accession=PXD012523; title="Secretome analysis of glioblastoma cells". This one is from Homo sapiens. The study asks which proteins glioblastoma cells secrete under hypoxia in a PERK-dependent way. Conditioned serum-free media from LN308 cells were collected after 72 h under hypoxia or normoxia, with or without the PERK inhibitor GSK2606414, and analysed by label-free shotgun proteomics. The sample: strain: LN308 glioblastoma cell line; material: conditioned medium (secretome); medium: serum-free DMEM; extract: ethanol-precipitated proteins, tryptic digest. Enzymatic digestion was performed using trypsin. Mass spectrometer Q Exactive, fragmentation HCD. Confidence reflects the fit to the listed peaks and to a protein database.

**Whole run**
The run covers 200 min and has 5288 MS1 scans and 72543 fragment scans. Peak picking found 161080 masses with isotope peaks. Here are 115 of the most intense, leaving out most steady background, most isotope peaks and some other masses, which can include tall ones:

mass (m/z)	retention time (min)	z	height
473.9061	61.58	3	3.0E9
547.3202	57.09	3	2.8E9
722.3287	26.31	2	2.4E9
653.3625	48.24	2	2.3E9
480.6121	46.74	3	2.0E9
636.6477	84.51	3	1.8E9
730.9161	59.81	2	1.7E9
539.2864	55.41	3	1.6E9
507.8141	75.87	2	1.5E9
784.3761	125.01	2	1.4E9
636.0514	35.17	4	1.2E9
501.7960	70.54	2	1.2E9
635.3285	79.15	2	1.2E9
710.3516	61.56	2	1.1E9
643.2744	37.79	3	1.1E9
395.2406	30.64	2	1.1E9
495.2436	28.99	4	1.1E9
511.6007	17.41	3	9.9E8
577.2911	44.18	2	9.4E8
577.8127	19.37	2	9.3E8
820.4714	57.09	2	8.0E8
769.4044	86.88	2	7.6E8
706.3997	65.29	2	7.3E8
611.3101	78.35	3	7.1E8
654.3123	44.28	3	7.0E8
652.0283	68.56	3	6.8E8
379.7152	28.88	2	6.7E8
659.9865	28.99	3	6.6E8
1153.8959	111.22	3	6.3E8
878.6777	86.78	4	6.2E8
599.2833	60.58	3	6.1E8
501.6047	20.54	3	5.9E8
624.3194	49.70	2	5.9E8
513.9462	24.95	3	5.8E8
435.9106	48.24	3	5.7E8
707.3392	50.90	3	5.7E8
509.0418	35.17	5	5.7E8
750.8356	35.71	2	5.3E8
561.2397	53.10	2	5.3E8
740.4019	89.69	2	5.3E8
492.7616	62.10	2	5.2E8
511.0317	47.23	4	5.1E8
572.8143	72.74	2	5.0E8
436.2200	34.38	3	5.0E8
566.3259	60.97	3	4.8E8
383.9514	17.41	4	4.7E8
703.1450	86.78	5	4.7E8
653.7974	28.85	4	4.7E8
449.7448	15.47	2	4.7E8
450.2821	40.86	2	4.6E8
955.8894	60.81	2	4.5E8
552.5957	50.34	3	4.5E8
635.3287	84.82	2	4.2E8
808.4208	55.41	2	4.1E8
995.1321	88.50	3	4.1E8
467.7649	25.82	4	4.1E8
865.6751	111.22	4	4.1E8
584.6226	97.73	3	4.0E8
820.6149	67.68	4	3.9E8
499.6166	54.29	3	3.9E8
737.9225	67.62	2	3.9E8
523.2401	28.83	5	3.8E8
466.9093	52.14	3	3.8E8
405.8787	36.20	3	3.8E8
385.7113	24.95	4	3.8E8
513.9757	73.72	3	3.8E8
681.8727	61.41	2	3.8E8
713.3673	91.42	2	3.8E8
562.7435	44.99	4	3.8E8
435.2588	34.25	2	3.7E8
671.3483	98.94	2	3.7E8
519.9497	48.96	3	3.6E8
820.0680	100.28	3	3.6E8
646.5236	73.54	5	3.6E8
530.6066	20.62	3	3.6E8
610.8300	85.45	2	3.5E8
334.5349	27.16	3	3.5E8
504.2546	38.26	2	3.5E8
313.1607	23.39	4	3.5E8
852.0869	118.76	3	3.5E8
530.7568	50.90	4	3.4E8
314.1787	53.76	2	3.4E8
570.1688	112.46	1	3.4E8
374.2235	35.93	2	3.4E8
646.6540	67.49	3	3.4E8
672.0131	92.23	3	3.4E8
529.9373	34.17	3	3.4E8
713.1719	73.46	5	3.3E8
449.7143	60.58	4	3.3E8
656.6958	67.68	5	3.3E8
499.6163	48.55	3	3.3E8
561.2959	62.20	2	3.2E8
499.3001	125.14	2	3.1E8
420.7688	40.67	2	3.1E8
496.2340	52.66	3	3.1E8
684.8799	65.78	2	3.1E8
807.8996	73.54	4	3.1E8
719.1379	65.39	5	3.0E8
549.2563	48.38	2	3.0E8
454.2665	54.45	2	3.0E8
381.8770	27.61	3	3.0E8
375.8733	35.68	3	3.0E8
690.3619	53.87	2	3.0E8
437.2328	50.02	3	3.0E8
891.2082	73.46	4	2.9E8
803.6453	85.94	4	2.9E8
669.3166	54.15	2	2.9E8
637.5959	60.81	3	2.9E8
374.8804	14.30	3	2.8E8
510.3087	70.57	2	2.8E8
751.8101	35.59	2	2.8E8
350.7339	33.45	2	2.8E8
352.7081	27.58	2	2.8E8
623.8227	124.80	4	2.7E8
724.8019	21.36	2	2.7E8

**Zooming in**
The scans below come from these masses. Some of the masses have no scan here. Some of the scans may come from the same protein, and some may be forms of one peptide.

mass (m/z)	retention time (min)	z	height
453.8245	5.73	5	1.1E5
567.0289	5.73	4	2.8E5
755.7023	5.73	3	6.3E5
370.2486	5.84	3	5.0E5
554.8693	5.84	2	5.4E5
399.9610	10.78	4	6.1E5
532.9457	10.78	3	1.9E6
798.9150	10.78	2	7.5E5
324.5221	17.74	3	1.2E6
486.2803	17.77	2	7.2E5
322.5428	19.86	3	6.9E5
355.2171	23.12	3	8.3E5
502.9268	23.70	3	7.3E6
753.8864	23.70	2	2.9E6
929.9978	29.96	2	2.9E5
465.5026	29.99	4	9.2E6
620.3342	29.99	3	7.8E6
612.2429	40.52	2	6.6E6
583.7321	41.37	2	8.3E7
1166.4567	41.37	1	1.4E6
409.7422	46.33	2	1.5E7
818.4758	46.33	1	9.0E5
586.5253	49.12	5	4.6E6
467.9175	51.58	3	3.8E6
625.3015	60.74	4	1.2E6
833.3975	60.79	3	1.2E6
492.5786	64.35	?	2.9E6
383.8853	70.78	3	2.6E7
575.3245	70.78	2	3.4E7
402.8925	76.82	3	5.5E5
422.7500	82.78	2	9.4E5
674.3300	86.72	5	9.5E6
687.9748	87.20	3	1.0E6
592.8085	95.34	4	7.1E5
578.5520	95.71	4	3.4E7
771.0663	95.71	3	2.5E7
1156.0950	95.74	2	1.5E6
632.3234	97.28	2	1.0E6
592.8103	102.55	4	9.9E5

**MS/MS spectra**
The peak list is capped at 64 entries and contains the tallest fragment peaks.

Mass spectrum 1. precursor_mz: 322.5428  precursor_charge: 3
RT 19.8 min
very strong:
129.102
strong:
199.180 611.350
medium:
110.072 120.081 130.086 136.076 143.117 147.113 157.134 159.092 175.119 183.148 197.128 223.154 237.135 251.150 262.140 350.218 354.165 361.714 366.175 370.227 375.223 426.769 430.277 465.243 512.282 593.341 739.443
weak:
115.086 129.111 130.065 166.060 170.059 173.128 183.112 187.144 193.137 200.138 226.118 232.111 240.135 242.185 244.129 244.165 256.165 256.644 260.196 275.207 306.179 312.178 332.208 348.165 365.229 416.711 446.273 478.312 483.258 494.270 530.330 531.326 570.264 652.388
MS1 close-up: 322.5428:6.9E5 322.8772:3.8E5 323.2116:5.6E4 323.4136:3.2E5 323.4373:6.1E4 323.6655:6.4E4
Proposed peptides:
* LIKVHLDK (confidence 99%)
Source protein: Small ribosomal subunit protein eS7 (RPS7, P62081)
Peak annotations: 110.072 immonium H, 129.102 y1-H2O, 130.086 y1-NH3, 147.113 y1, 199.180 a2, 223.154 int HL-CO, 237.135 int VH, 242.185 int IK, 244.129 y2-H2O, 251.150 int HL, 256.644 y4²⁺, 262.140 y2, 306.179 y5²⁺, 350.218 int VHL, 361.714 y6-NH3²⁺, 365.229 int KVH, 366.175 int HLD, 370.227 y6²⁺, 375.223 y3, 426.769 y7²⁺, 465.243 int VHLD, 478.312 int IKVH, 494.270 y4-H2O, 512.282 y4, 593.341 y5-H2O, 611.350 y5, 739.443 y6

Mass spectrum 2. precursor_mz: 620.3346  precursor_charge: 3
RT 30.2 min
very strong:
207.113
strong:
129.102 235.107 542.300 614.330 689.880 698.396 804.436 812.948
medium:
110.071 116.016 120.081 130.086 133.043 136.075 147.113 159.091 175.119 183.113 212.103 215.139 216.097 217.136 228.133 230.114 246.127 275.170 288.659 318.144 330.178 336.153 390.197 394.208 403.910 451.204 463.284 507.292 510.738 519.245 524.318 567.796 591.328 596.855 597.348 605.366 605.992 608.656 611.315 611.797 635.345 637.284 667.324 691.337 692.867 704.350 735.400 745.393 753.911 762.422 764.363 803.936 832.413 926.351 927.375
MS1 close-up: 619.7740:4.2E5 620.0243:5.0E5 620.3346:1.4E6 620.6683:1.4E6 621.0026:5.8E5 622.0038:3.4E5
Proposed peptides:
* SFTQGEGARPLSTRVPR (confidence 90%)
Source protein: Matrilin-2 (MATN2, O00339)
Peak annotations: 120.081 immonium F, 175.119 y1, 207.113 a2, 212.103 int TQ-H2O, 230.114 int TQ, 235.107 b2, 318.144 b3-H2O, 336.153 b3, 463.284 y8²⁺, 542.300 y15³⁺, 591.328 y16³⁺, 596.855 y11-NH3²⁺, 605.366 y11²⁺, 614.330 prec-H2O³⁺, 689.880 y13-NH3²⁺, 698.396 y13²⁺, 753.911 y14-NH3²⁺, 762.422 y14²⁺, 803.936 y15-H2O²⁺, 804.436 y15-NH3²⁺, 812.948 y15²⁺

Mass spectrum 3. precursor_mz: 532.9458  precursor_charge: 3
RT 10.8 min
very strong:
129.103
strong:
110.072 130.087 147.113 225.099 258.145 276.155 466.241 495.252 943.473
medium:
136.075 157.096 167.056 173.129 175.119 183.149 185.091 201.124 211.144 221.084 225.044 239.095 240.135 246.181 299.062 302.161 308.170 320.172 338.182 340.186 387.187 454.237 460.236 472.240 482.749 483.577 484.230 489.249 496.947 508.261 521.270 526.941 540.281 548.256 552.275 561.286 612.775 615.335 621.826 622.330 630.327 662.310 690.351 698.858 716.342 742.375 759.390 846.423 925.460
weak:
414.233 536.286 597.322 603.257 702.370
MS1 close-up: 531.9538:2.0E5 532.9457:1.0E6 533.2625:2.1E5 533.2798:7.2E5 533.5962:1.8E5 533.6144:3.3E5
Proposed peptides:
* LSHSTKPSGSPLEEK (confidence 99%)
Source protein: Matrilin-2 (MATN2, O00339)
Peak annotations: 110.072 immonium H, 129.103 y1-H2O, 130.087 y1-NH3, 147.113 y1, 157.096 int PS-CO, 173.129 a2, 183.149 int PL-CO, 185.091 int PS, 201.124 b2, 211.144 int PL, 225.099 int SH, 258.145 y2-H2O, 276.155 y2, 308.170 y5²⁺, 320.172 b3-H2O, 338.182 b3, 340.186 int PLE, 387.187 y3-H2O, 414.233 int STKP, 466.241 y13³⁺, 472.240 y9²⁺, 482.749 b10-H2O²⁺, 495.252 y14³⁺, 526.941 prec-H2O³⁺, 536.286 y10²⁺, 540.281 b11²⁺, 597.322 y5-H2O, 615.335 y5, 630.327 y12²⁺, 690.351 y13-NH3²⁺, 698.858 y13²⁺, 702.370 y6, 742.375 y14²⁺, 759.390 y7, 846.423 y8, 925.460 y9-H2O, 943.473 y9

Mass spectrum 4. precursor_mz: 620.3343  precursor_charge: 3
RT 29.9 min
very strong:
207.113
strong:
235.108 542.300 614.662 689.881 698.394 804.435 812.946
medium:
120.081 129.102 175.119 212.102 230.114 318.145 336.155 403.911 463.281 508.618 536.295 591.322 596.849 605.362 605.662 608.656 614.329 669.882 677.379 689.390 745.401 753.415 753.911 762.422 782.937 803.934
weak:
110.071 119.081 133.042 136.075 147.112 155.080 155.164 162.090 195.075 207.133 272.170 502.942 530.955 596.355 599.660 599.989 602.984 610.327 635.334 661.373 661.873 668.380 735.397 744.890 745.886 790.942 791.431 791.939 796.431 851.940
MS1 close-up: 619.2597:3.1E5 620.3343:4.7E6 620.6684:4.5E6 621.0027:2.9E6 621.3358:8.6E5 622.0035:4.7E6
The same precursor as scan 2 and at about the same time. Recurring here: scan 2's y1, y8²⁺, y11²⁺, y13²⁺, y14²⁺, y15²⁺, y15³⁺ and y16³⁺.
Proposed peptides:
* SFTQGEGARPLSTRVPR (confidence 99%)
Source protein: Matrilin-2 (MATN2, O00339)
Peak annotations: 120.081 immonium F, 175.119 y1, 207.113 a2, 212.102 int TQ-H2O, 230.114 int TQ, 235.108 b2, 272.170 y2, 318.145 b3-H2O, 336.155 b3, 463.281 y8²⁺, 508.618 y14³⁺, 542.300 y15³⁺, 591.322 y16³⁺, 596.355 y11-H2O²⁺, 596.849 y11-NH3²⁺, 605.362 y11²⁺, 614.329 prec-H2O³⁺, 614.662 prec-NH3³⁺, 661.373 y12-NH3²⁺, 661.873 y12-NH3²⁺+i, 669.882 y12²⁺, 689.390 y13-H2O²⁺, 689.881 y13-NH3²⁺, 698.394 y13²⁺, 753.415 y14-H2O²⁺, 753.911 y14-NH3²⁺, 762.422 y14²⁺, 803.934 y15-H2O²⁺, 804.435 y15-NH3²⁺, 812.946 y15²⁺

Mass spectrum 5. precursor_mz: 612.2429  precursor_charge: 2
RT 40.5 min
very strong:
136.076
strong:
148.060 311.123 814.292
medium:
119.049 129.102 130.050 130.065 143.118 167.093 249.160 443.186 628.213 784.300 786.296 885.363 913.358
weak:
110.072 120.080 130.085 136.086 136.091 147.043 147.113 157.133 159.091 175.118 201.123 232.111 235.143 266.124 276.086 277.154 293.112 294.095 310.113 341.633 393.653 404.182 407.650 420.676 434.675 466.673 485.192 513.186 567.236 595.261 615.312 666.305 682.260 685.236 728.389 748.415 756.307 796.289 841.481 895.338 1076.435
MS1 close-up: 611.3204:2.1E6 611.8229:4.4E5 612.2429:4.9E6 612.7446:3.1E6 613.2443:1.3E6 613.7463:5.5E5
Proposed peptides:
* [Carbamidomethyl]-SC[Carbamidomethyl]AHDWVYE (confidence 65%)
* SC[Carbamidomethyl]AH[Carbamidomethyl]DWVYE (confidence 10%)
* anything else (confidence 25%)
Source protein: Nucleoside diphosphate kinase B (NME2, P22392) (or a close relative), if the peptide is right
Peak annotations (first sequence): 110.072 immonium H, 130.050 y1-H2O, 136.076 immonium Y, 148.060 y1, 159.091 immonium W, 293.112 y2-H2O, 311.123 y2, 407.650 b6²⁺, 485.192 a4, 513.186 b4, 628.213 b5, 786.296 a6, 796.289 b6-H2O, 814.292 b6, 885.363 a7, 913.358 b7

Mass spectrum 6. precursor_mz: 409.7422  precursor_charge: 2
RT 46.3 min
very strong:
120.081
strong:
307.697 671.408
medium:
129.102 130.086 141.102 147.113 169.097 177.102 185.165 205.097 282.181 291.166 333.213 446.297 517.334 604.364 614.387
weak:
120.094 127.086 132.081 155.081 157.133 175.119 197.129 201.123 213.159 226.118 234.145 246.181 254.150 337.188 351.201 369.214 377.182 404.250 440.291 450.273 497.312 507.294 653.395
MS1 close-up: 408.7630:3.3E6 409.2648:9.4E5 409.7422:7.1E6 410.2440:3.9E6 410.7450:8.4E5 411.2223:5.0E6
Proposed peptides:
* FGPALSVK (confidence 99%)
Source protein: Polyadenylate-binding protein 1 (PABPC1, P11940) (or a close relative)
Peak annotations: 120.081 immonium F, 127.086 int GP-CO, 129.102 y1-H2O, 130.086 y1-NH3, 141.102 int PA-CO, 147.113 y1, 155.081 int GP, 169.097 int PA, 177.102 a2, 201.123 int LS, 205.097 b2, 226.118 int GPA, 246.181 y2, 282.181 int PAL, 307.697 y6²⁺, 333.213 y3, 369.214 int PALS, 446.297 y4, 517.334 y5, 614.387 y6, 653.395 y7-H2O, 671.408 y7

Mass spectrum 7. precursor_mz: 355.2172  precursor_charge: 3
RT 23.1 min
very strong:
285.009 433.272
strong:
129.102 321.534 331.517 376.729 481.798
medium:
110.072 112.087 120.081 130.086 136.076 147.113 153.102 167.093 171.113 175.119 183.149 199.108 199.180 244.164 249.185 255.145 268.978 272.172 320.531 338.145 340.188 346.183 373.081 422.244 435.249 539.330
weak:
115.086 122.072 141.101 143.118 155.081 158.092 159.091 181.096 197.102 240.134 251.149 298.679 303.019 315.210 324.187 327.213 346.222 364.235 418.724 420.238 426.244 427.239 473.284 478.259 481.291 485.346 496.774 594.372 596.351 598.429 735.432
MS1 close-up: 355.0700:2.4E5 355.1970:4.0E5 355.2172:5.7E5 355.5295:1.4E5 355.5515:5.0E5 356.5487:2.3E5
Proposed peptides:
* TPLGRPAVPR (confidence 98%)
Source protein: Palmitoyltransferase ZDHHC5 (ZDHHC5, Q9C0B5)
Peak annotations: 112.087 immonium R-NH3, 158.092 y1-NH3, 171.113 a2, 175.119 y1, 181.096 b2-H2O, 199.108 b2, 255.145 y2-NH3, 272.172 y2, 321.534 y9³⁺, 327.213 int LGR, 376.729 y7²⁺, 433.272 y8²⁺, 473.284 y9-NH3²⁺, 481.798 y9²⁺, 539.330 y5, 735.432 y7-NH3

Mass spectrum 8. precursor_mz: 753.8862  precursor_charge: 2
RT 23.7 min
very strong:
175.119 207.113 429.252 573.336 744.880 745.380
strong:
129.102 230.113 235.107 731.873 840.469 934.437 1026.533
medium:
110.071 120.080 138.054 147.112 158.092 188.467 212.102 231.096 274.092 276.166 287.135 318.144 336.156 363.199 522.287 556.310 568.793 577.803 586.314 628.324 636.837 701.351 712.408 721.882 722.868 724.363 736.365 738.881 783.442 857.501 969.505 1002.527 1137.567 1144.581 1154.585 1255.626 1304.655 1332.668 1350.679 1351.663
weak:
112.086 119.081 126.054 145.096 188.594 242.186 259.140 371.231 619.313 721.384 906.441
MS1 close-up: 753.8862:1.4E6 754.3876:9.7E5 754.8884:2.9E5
Compared with scan 4, the neutral mass is about 352.22 Da lighter. Recurring here: that scan's b2, b3 and y1. Moved by the same mass, divided by the ion's charge: scan 4's y11²⁺ to 429.252 (y8²⁺ here), y13²⁺ to 522.287 (y10²⁺ here), y14²⁺ to 586.314 (y11²⁺ here), y15²⁺ to 636.837 (y12²⁺ here).
Proposed peptides:
* SFTQGEGARPLSTR (confidence 99%)
Source protein: Matrilin-2 (MATN2, O00339)
Peak annotations: 112.086 immonium R-NH3, 120.080 immonium F, 158.092 y1-NH3, 175.119 y1, 207.113 a2, 212.102 int TQ-H2O, 230.113 int TQ, 235.107 b2, 259.140 y2-NH3, 276.166 y2, 287.135 int TQG, 318.144 b3-H2O, 336.156 b3, 363.199 y3, 429.252 y8²⁺, 522.287 y10²⁺, 556.310 y5-NH3, 573.336 y5, 577.803 y11-NH3²⁺, 586.314 y11²⁺, 628.324 y12-NH3²⁺, 636.837 y12²⁺, 712.408 y6-NH3, 744.880 prec-H2O²⁺, 745.380 prec-NH3²⁺, 783.442 y7-NH3, 840.469 y8-NH3, 857.501 y8, 906.441 a9, 934.437 b9, 969.505 y9-NH3, 1026.533 y10-NH3, 1144.581 b11, 1154.585 y11-NH3, 1304.655 a13, 1332.668 b13

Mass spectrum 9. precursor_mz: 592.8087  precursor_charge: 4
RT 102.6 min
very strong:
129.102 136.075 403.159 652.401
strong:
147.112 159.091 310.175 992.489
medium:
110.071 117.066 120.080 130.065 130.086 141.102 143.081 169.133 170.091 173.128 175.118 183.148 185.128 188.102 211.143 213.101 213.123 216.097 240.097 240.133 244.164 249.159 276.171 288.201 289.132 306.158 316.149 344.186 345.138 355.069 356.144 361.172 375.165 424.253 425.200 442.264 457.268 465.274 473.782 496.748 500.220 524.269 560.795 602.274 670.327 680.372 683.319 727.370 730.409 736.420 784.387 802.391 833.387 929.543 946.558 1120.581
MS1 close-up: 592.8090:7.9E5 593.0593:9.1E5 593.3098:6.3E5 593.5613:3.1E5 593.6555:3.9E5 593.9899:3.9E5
Proposed peptides:
* [Carbamidomethyl]-SAEKEISLWFKPEELVDYK (confidence 70%)
* anything else (confidence 30%)
Source protein: Nucleoside diphosphate kinase B (NME2, P22392), if the peptide is right
Peak annotations: 117.066 a1, 120.080 immonium F, 129.102 y1-H2O, 130.086 y1-NH3, 136.075 immonium Y, 147.112 y1, 159.091 immonium W, 188.102 a2, 213.101 y3²⁺, 216.097 b2, 310.175 y2, 345.138 b3, 356.144 int PEE, 425.200 y3, 496.748 y8²⁺, 524.269 y4, 560.795 y9²⁺, 602.274 b5, 683.319 int PEELVD, 727.370 y11²⁺, 784.387 b7-H2O, 802.391 b7, 992.489 y8, 1120.581 y9

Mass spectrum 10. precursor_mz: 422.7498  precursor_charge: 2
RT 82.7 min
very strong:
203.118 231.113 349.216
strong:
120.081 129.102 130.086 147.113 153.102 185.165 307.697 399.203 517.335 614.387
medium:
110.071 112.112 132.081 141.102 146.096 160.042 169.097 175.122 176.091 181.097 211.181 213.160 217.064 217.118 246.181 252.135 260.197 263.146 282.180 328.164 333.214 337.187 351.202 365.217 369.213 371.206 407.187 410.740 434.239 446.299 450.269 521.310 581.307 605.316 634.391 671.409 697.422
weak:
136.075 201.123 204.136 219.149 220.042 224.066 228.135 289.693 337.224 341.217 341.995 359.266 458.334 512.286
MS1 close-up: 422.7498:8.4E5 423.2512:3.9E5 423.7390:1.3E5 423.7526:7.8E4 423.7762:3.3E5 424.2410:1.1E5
Compared with scan 6, the neutral mass is about 26.02 Da heavier. Recurring here: scan 6's y1, y2, y3, y4, y5, y6, y6²⁺ and y7. Shifted by that mass: scan 6's b2 to 231.113.
Proposed peptides:
* [Delta:H(2)C(2)]-FGPALSVK (confidence 80%)
* anything else (confidence 20%)
Source protein: Polyadenylate-binding protein 1 (PABPC1, P11940) (or a close relative), if the peptide is right
Peak annotations: 120.081 immonium F, 129.102 y1-H2O, 130.086 y1-NH3, 141.102 int PA-CO, 146.096 a1, 147.113 y1, 169.097 int PA, 201.123 int LS, 203.118 a2, 231.113 b2, 246.181 y2, 282.180 int PAL, 307.697 y6²⁺, 328.164 b3, 333.214 y3, 369.213 int PALS, 371.206 a4, 399.203 b4, 446.299 y4, 512.286 b5, 517.335 y5, 581.307 b6-H2O, 614.387 y6, 671.409 y7

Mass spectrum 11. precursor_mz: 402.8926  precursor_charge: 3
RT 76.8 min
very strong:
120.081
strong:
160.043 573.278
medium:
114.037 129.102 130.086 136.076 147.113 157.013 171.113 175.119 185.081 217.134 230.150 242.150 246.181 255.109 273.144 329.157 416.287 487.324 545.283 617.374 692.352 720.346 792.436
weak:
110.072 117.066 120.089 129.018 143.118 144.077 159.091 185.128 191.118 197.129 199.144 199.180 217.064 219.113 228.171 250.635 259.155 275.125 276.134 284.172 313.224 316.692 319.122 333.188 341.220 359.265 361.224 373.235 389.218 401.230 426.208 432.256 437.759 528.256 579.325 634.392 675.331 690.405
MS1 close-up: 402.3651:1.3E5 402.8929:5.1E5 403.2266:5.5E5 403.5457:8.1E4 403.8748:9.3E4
Proposed peptides:
* [Carbamidomethyl]-DRPFFAGLVK (confidence 70%)
* anything else (confidence 30%)
Source protein: a variant or close relative of Nucleoside diphosphate kinase B (NME2, P22392), if the peptide is right
Peak annotations: 120.081 immonium F, 129.102 y1-H2O, 130.086 y1-NH3, 143.118 int GL-CO, 147.113 y1, 171.113 int GL, 191.118 int FA-CO, 219.113 int FA, 228.171 y2-H2O, 242.150 int AGL, 246.181 y2, 276.134 int FAG, 329.157 b2, 341.220 int AGLV, 359.265 y3, 389.218 int FAGL, 401.230 int RPF, 416.287 y4, 426.208 b3, 487.324 y5, 545.283 a4, 573.278 b4, 634.392 y6, 692.352 a5, 720.346 b5

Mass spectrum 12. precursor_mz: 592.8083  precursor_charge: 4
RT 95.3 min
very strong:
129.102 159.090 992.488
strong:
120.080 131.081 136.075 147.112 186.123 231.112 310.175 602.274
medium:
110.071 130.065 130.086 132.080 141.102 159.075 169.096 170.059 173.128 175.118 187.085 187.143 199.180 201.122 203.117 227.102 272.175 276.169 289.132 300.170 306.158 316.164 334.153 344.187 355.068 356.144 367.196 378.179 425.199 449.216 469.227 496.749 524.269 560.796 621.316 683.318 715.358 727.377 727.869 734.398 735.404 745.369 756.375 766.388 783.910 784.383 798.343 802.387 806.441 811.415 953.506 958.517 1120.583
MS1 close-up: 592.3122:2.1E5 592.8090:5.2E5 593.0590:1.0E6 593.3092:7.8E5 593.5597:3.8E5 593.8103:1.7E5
Proposed peptides:
* SAEK[Carbamidomethyl]EISLWFKPEELVDYK (confidence 35%)
* SAEKE[Carbamidomethyl]ISLWFKPEELVDYK (confidence 15%)
* SAE[Carbamidomethyl]KEISLWFKPEELVDYK (confidence 15%)
* [Carbamidomethyl]-SAEKEISLWFKPEELVDYK (confidence 10%)
* anything else (confidence 25%)
Source protein: Nucleoside diphosphate kinase B (NME2, P22392), if the peptide is right
Peak annotations (first sequence): 120.080 immonium F, 129.102 y1-H2O, 130.086 y1-NH3, 131.081 a2, 136.075 immonium Y, 147.112 y1, 159.075 b2, 159.090 immonium W, 173.128 int IS-CO, 201.122 int IS, 227.102 int PE, 272.175 int LW-CO, 276.169 int FK, 300.170 int LW, 306.158 int WF-CO, 310.175 y2, 334.153 int WF, 356.144 int PEE, 425.199 y3, 469.227 int PEEL, 496.749 y8²⁺, 524.269 y4, 560.796 y9²⁺, 602.274 b5, 683.318 int PEELVD, 715.358 b6, 766.388 y6, 783.910 y12²⁺, 784.383 b7-H2O, 802.387 b7, 992.488 y8, 1120.583 y9

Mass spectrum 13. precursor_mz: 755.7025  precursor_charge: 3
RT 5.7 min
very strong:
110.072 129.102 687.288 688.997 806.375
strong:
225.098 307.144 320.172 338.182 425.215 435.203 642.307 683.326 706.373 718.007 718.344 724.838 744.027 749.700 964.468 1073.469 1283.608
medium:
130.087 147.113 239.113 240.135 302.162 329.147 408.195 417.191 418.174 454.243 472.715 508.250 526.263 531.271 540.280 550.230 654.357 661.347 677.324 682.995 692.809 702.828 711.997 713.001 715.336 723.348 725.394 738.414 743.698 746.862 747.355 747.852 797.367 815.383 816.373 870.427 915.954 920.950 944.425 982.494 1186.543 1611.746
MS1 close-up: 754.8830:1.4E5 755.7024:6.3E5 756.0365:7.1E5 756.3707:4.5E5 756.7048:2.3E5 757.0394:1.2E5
Compared with scan 3, the neutral mass is about 668.27 Da heavier. Recurring here: that scan's b3, b11²⁺ and y1. Shifted by that mass, divided by the ion's charge: that scan's y2 to 944.425 (y7 here), y5 to 1283.608 (y10 here), y5²⁺ to 642.307 (y10²⁺ here), y9 to 1611.746 (y14 here), y9²⁺ to 806.375 (y14²⁺ here).
Proposed peptides:
* LSHSTKPSGSPLEEKHDQC[Carbamidomethyl]K (confidence 99%)
Source protein: Matrilin-2 (MATN2, O00339)
Peak annotations: 110.072 immonium H, 129.102 y1-H2O, 130.087 y1-NH3, 147.113 y1, 225.098 int SH, 307.144 y2, 320.172 b3-H2O, 329.147 int PSGS, 338.182 b3, 408.195 y6²⁺, 417.191 y3-H2O, 418.174 y3-NH3, 425.215 b4, 435.203 y3, 454.243 int HSTK, 472.715 y7²⁺, 508.250 b5-H2O, 526.263 b5, 531.271 b11-H2O²⁺, 540.280 b11²⁺, 550.230 y4, 642.307 y10²⁺, 654.357 b6, 661.347 b13²⁺, 687.288 y5, 688.997 y18³⁺, 718.007 y19³⁺, 718.344 y19³⁺+i, 749.700 prec-H2O³⁺, 797.367 y6-H2O, 806.375 y14²⁺, 815.383 y6, 870.427 y15²⁺, 915.954 b17²⁺, 920.950 y16²⁺, 944.425 y7, 964.468 y17²⁺, 982.494 b10, 1073.469 y8, 1186.543 y9, 1283.608 y10, 1611.746 y14

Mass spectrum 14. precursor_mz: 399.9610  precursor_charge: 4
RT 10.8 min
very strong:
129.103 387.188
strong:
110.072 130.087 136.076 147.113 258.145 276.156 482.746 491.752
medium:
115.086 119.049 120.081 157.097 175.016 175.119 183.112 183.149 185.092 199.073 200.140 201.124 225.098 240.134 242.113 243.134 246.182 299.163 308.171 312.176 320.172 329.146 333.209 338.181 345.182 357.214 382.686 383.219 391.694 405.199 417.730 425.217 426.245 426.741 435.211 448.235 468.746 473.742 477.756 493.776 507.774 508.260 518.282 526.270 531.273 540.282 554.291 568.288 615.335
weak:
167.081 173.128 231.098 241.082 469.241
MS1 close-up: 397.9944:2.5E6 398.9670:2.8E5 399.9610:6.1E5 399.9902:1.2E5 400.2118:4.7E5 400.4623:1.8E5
The same neutral mass as scan 3, in a different charge state and at about the same time. Shared peaks include scan 3's b2, b3, b11²⁺, y1, y2, y5 and y5²⁺.
Proposed peptides:
* LSHSTKPSGSPLEEK (confidence 99%)
Source protein: Matrilin-2 (MATN2, O00339)
Peak annotations: 110.072 immonium H, 129.103 y1-H2O, 130.087 y1-NH3, 147.113 y1, 157.097 int PS-CO, 167.081 int PS-H2O, 173.128 a2, 183.112 b2-H2O, 185.092 int PS, 201.124 b2, 225.098 int SH, 242.113 int PSG, 243.134 int LE, 258.145 y2-H2O, 276.156 y2, 299.163 b9³⁺, 308.171 y5²⁺, 320.172 b3-H2O, 329.146 int PSGS, 338.181 b3, 387.188 y3-H2O, 405.199 y3, 425.217 b4, 448.235 b9²⁺, 482.746 b10-H2O²⁺, 491.752 b10²⁺, 518.282 y4, 531.273 b11-H2O²⁺, 540.282 b11²⁺, 615.335 y5

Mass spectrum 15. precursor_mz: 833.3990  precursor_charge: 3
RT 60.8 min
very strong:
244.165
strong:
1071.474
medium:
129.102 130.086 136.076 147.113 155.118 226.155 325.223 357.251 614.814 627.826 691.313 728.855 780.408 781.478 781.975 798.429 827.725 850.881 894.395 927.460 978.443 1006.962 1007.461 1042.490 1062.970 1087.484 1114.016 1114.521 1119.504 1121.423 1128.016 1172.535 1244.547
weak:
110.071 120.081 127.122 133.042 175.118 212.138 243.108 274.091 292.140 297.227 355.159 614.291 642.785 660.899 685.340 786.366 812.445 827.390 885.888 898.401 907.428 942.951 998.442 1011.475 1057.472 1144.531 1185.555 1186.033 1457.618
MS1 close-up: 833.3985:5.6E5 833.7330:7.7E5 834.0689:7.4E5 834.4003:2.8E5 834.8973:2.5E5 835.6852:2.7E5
Proposed peptides:
* [Delta:H(2)C(2)]-KGIC[Carbamidomethyl]EALEDSDGRQDSPAGELPK (confidence 85%)
* anything else (confidence 15%)
Source protein: Matrilin-2 (MATN2, O00339)
Peak annotations: 127.122 a1, 129.102 y1-H2O, 130.086 y1-NH3, 133.042 immonium C(cam), 147.113 y1, 155.118 b1, 212.138 b2, 226.155 y2-H2O, 244.165 y2, 297.227 a3, 325.223 b3, 355.159 int PAGE, 357.251 y3, 614.291 b5, 627.826 y12²⁺, 685.340 b6, 728.855 y14²⁺, 780.408 b7-H2O, 786.366 y15²⁺, 827.390 prec-H2O³⁺, 827.725 prec-NH3³⁺, 850.881 b15²⁺, 885.888 b16-NH3²⁺, 894.395 b16²⁺, 907.428 y17²⁺, 927.460 b8, 942.951 y18²⁺, 978.443 b18²⁺, 998.442 b19-NH3²⁺, 1006.962 b19²⁺, 1007.461 y19²⁺, 1042.490 b9, 1062.970 b20-NH3²⁺, 1071.474 b20²⁺, 1087.484 y20²⁺, 1119.504 b21-NH3²⁺, 1128.016 b21²⁺, 1172.535 y22²⁺, 1244.547 b11

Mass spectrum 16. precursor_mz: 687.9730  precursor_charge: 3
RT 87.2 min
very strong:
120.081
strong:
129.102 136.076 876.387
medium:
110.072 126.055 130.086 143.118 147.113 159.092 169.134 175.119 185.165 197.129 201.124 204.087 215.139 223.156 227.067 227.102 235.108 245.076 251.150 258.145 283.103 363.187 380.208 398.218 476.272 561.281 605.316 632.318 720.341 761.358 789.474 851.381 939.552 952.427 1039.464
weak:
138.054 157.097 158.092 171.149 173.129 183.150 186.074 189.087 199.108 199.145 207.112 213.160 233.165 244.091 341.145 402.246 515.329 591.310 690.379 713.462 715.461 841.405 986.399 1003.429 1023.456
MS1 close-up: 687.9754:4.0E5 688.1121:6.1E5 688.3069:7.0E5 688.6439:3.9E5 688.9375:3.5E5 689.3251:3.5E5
Proposed peptides:
* HLFYAEDFSTMDEISEK (confidence 99%)
Source protein: Matrilin-2 (MATN2, O00339)
Peak annotations: 110.072 immonium H, 120.081 immonium F, 129.102 y1-H2O, 130.086 y1-NH3, 136.076 immonium Y, 147.113 y1, 173.129 int IS-CO, 189.087 int ST, 201.124 int IS, 207.112 int YA-CO, 223.156 a2, 227.067 int ED-H2O, 235.108 int YA, 245.076 int ED, 251.150 b2, 258.145 y2-H2O, 363.187 y3, 380.208 b3-H2O, 398.218 b3, 476.272 y4, 561.281 b4, 605.316 y5, 632.318 b5, 720.341 y6, 761.358 b6, 851.381 y7, 876.387 b7, 952.427 y8, 1023.456 b8, 1039.464 y9

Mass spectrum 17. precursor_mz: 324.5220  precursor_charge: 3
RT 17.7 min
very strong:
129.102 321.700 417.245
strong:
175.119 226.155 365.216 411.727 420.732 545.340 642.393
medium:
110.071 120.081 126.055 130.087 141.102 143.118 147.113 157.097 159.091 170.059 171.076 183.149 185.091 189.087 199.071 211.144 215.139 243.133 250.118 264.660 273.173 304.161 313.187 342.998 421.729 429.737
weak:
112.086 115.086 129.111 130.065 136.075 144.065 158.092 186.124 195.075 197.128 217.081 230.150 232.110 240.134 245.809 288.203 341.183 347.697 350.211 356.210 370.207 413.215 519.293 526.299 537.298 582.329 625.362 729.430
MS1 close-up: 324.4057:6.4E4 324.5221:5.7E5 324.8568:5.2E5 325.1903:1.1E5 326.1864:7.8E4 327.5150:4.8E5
Proposed peptides:
* IESPKLER (confidence 99%)
Source protein: Heat shock protein 105 kDa (HSPH1, Q92598)
Peak annotations: 112.086 immonium R-NH3, 157.097 int SP-CO, 158.092 y1-NH3, 175.119 y1, 185.091 int SP, 189.087 int ES-CO, 199.071 int ES-H2O, 215.139 a2, 217.081 int ES, 226.155 int PK, 243.133 b2, 264.660 y4-NH3²⁺, 273.173 y4²⁺, 304.161 y2, 313.187 y5-NH3²⁺, 321.700 y5²⁺, 356.210 y6-H2O²⁺, 365.216 y6²⁺, 417.245 y3, 420.732 y7-H2O²⁺, 429.737 y7²⁺, 537.298 b5-H2O, 545.340 y4, 625.362 y5-NH3, 642.393 y5, 729.430 y6

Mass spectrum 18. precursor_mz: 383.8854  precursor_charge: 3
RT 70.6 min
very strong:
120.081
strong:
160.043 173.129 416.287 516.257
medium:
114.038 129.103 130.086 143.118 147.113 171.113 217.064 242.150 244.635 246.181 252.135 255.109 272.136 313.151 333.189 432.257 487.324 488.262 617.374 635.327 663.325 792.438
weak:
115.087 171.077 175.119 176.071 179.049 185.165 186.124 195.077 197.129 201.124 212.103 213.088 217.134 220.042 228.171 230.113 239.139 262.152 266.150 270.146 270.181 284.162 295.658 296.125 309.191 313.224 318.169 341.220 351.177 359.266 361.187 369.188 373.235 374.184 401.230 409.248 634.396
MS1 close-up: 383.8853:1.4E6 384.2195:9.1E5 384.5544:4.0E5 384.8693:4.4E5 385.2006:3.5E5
Proposed peptides:
* DRPFFAGLVK (confidence 99%)
Source protein: a variant or close relative of Nucleoside diphosphate kinase B (NME2, P22392)
Peak annotations: 120.081 immonium F, 129.103 y1-H2O, 130.086 y1-NH3, 143.118 int GL-CO, 147.113 y1, 171.113 int GL, 228.171 y2-H2O, 242.150 int AGL, 246.181 y2, 255.109 b2-NH3, 270.181 int GLV, 272.136 b2, 341.220 int AGLV, 351.177 b3-H2O, 359.266 y3, 369.188 b3, 401.230 int RPF, 416.287 y4, 487.324 y5, 488.262 a4, 516.257 b4, 634.396 y6, 635.327 a5, 663.325 b5

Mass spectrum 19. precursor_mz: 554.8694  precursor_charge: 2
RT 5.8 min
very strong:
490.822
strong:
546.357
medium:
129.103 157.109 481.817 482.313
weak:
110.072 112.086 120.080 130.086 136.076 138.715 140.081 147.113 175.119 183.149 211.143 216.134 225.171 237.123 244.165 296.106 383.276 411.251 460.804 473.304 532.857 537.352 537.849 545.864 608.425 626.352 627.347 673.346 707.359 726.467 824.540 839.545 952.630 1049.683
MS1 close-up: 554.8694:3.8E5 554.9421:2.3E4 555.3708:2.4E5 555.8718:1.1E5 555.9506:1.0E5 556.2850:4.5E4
Proposed peptides:
* RILPKPTRK (confidence 99%)
Source protein: Small ribosomal subunit protein eS7 (RPS7, P62081)
Peak annotations: 112.086 immonium R-NH3, 129.103 y1-H2O, 130.086 y1-NH3, 147.113 y1, 383.276 b3, 473.304 b8-NH3²⁺, 481.817 b8²⁺, 545.864 prec-H2O²⁺, 546.357 prec-NH3²⁺, 608.425 b5, 726.467 y6, 839.545 y7, 952.630 y8

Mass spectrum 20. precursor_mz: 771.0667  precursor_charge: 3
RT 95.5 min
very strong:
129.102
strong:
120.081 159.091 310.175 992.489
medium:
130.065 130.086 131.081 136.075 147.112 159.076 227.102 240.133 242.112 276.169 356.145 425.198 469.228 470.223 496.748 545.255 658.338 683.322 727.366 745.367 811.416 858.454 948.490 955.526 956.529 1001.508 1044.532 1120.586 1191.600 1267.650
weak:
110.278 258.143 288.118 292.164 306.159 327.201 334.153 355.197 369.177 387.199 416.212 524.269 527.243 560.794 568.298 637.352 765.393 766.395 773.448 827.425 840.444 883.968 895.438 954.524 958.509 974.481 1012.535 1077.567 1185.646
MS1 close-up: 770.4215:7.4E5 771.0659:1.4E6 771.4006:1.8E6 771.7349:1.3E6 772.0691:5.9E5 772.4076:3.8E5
Proposed peptides:
* SAEKEISLWFKPEELVDYK (confidence 99%)
Source protein: Nucleoside diphosphate kinase B (NME2, P22392)
Peak annotations: 120.081 immonium F, 129.102 y1-H2O, 130.086 y1-NH3, 131.081 a2, 136.075 immonium Y, 147.112 y1, 159.076 b2, 159.091 immonium W, 227.102 int PE, 240.133 int EK-H2O, 258.143 int EK, 276.169 int FK, 288.118 b3, 292.164 y2-H2O, 306.159 int WF-CO, 310.175 y2, 334.153 int WF, 355.197 int KPE, 356.145 int PEE, 387.199 int SLW, 416.212 b4, 425.198 y3, 469.228 int PEEL, 496.748 y8²⁺, 524.269 y4, 527.243 b5-H2O, 545.255 b5, 560.794 y9²⁺, 568.298 int PEELV, 637.352 y5, 658.338 b6, 683.322 int PEELVD, 727.366 y11²⁺, 745.367 b7, 765.393 prec-NH3³⁺, 766.395 y6, 827.425 y13²⁺, 840.444 b8-H2O, 858.454 b8, 883.968 y14²⁺, 895.438 y7, 948.490 y15²⁺, 974.481 y8-H2O, 992.489 y8, 1001.508 b17²⁺, 1012.535 y16²⁺, 1044.532 b9, 1120.586 y9, 1191.600 b10, 1267.650 y10

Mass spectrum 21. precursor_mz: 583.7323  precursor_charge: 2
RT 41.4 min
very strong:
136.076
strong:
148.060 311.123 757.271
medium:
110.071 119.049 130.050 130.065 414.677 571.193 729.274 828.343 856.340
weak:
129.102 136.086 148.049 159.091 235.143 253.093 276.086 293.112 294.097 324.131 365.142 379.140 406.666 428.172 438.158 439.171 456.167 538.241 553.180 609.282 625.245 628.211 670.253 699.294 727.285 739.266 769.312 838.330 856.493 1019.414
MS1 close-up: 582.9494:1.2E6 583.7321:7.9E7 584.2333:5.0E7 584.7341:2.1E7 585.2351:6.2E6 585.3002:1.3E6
Proposed peptides:
* SC[Carbamidomethyl]AHDWVYE (confidence 99%)
Source protein: Nucleoside diphosphate kinase B (NME2, P22392) (or a close relative)
Peak annotations: 110.071 immonium H, 130.050 y1-H2O, 136.076 immonium Y, 148.060 y1, 159.091 immonium W, 253.093 int HD, 293.112 y2-H2O, 311.123 y2, 324.131 int AHD, 379.140 b6²⁺, 428.172 a4, 438.158 b4-H2O, 439.171 int HDW, 456.167 b4, 538.241 int HDWV, 553.180 b5-H2O, 571.193 b5, 729.274 a6, 739.266 b6-H2O, 757.271 b6, 828.343 a7, 838.330 b7-H2O, 856.340 b7

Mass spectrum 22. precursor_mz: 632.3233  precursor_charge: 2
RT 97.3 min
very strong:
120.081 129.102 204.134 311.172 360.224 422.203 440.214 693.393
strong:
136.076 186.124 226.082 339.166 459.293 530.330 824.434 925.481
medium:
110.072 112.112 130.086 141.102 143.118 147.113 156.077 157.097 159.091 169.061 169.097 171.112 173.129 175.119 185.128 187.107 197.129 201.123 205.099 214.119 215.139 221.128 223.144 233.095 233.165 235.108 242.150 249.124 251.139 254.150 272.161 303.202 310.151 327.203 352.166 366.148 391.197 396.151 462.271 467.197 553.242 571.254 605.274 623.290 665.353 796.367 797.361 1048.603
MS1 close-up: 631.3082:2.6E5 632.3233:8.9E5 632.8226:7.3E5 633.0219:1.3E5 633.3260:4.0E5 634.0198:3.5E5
Proposed peptides:
* AN[Ammonia-loss]GITMYAVGVGK (confidence 75%)
* anything else (confidence 25%)
Source protein: Matrilin-2 (MATN2, O00339), if the peptide is right
Peak annotations: 129.102 y1-H2O, 130.086 y1-NH3, 136.076 immonium Y, 143.118 int GI-CO, 147.113 y1, 157.097 int VG, 169.061 b2, 171.112 int GI, 186.124 y2-H2O, 187.107 y2-NH3, 197.129 int IT-H2O, 204.134 y2, 205.099 int TM-CO, 214.119 int GVG, 215.139 int IT, 226.082 b3, 233.095 int TM, 235.108 int YA, 254.150 int GIT-H2O, 272.161 int GIT, 303.202 y3, 311.172 a4, 327.203 int AVGV, 339.166 b4, 360.224 y4, 366.148 int MYA, 391.197 int YAVG, 422.203 b5-H2O, 440.214 b5, 459.293 y5, 467.197 int TMYA, 530.330 y6, 553.242 b6-H2O, 571.254 b6, 693.393 y7, 824.434 y8, 925.481 y9

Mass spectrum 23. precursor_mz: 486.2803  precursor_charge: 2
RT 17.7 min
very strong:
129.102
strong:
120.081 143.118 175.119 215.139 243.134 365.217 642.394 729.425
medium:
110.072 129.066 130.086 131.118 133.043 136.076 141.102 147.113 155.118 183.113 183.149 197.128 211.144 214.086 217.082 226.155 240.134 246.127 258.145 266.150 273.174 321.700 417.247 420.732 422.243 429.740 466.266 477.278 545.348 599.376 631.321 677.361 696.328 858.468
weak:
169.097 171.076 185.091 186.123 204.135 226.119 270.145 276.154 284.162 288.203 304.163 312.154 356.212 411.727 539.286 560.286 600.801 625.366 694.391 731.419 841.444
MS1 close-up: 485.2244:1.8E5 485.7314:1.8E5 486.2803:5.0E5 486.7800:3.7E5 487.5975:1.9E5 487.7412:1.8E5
Same neutral mass as scan 17, at another charge and at about the same time. Recurring here: that scan's y2, y3, y4²⁺, y5, y5²⁺, y6, y6²⁺ and y7²⁺.
Proposed peptides:
* IESPKLER (confidence 99%)
Source protein: Heat shock protein 105 kDa (HSPH1, Q92598)
Peak annotations: 175.119 y1, 215.139 a2, 243.134 b2, 273.174 y4²⁺, 304.163 y2, 312.154 b3-H2O, 321.700 y5²⁺, 356.212 y6-H2O²⁺, 365.217 y6²⁺, 417.247 y3, 420.732 y7-H2O²⁺, 429.740 y7²⁺, 477.278 prec-H2O²⁺, 625.366 y5-NH3, 642.394 y5, 729.425 y6, 841.444 y7-NH3, 858.468 y7

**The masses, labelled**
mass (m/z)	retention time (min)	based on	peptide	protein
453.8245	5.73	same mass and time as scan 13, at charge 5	LSHSTKPSGSPLEEKHDQC[Carbamidomethyl]K	MATN2
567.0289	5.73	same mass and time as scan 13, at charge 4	LSHSTKPSGSPLEEKHDQC[Carbamidomethyl]K	MATN2
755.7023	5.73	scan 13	LSHSTKPSGSPLEEKHDQC[Carbamidomethyl]K	MATN2
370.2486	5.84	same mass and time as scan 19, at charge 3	RILPKPTRK	RPS7
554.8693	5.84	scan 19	RILPKPTRK	RPS7
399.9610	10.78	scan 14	LSHSTKPSGSPLEEK	MATN2
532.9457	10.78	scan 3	LSHSTKPSGSPLEEK	MATN2
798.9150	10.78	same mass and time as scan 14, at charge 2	LSHSTKPSGSPLEEK	MATN2
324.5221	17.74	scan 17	IESPKLER	HSPH1
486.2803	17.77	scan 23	IESPKLER	HSPH1
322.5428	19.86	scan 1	LIKVHLDK	RPS7
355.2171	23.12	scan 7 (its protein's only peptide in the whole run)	TPLGRPAVPR	ZDHHC5 (rests on one peptide)
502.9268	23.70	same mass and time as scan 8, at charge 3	SFTQGEGARPLSTR	MATN2
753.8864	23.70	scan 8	SFTQGEGARPLSTR	MATN2
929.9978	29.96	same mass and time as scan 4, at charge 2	SFTQGEGARPLSTRVPR	MATN2
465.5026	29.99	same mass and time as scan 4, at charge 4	SFTQGEGARPLSTRVPR	MATN2
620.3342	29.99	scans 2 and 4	SFTQGEGARPLSTRVPR	MATN2
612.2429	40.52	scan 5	[Carbamidomethyl]-SC[Carbamidomethyl]AHDWVYE (uncertain)	NME2 (or a close relative), if the peptide is right
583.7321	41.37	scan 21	SC[Carbamidomethyl]AHDWVYE	NME2 (or a close relative)
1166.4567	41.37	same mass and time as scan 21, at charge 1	SC[Carbamidomethyl]AHDWVYE	NME2 (or a close relative)
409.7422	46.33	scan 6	FGPALSVK	PABPC1 (or a close relative)
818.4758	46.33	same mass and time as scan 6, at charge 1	FGPALSVK	PABPC1 (or a close relative)
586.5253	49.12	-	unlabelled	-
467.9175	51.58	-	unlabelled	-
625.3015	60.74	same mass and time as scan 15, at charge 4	[Delta:H(2)C(2)]-KGIC[Carbamidomethyl]EALEDSDGRQDSPAGELPK	MATN2
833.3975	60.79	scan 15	[Delta:H(2)C(2)]-KGIC[Carbamidomethyl]EALEDSDGRQDSPAGELPK	MATN2
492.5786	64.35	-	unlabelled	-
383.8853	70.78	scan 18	DRPFFAGLVK	a variant or close relative of NME2
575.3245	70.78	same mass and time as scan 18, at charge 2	DRPFFAGLVK	a variant or close relative of NME2
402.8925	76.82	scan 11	[Carbamidomethyl]-DRPFFAGLVK (uncertain)	a variant or close relative of NME2, if the peptide is right
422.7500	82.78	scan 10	[Delta:H(2)C(2)]-FGPALSVK (uncertain)	PABPC1 (or a close relative), if the peptide is right
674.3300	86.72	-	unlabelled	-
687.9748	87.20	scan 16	HLFYAEDFSTMDEISEK	MATN2
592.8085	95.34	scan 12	SAEK[Carbamidomethyl]EISLWFKPEELVDYK (only a guess)	NME2, if the peptide is right
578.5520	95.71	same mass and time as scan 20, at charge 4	SAEKEISLWFKPEELVDYK	NME2
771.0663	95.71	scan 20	SAEKEISLWFKPEELVDYK	NME2
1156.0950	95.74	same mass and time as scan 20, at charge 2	SAEKEISLWFKPEELVDYK	NME2
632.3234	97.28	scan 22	AN[Ammonia-loss]GITMYAVGVGK (uncertain)	MATN2, if the peptide is right
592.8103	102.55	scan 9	[Carbamidomethyl]-SAEKEISLWFKPEELVDYK (uncertain)	NME2, if the peptide is right

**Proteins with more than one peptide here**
- Scans 1 and 19: 2 peptides of Small ribosomal subunit protein eS7 (RPS7, P62081). These scans cover residues 99-107 and 153-160 of its 194 residues.
- Scans 2, 3, 4, 8, 13, 14, 15 and 16: 6 peptides of Matrilin-2 (MATN2, O00339). These scans cover residues 745-761, 813-829, 832-854 and 898-917 of its 956 residues. Scan 22 may belong here too.
- Scans 18, 20 and 21: 3 peptides of Nucleoside diphosphate kinase B (NME2, P22392) or of its close relatives. Scans 5, 9, 11 and 12 may belong here too.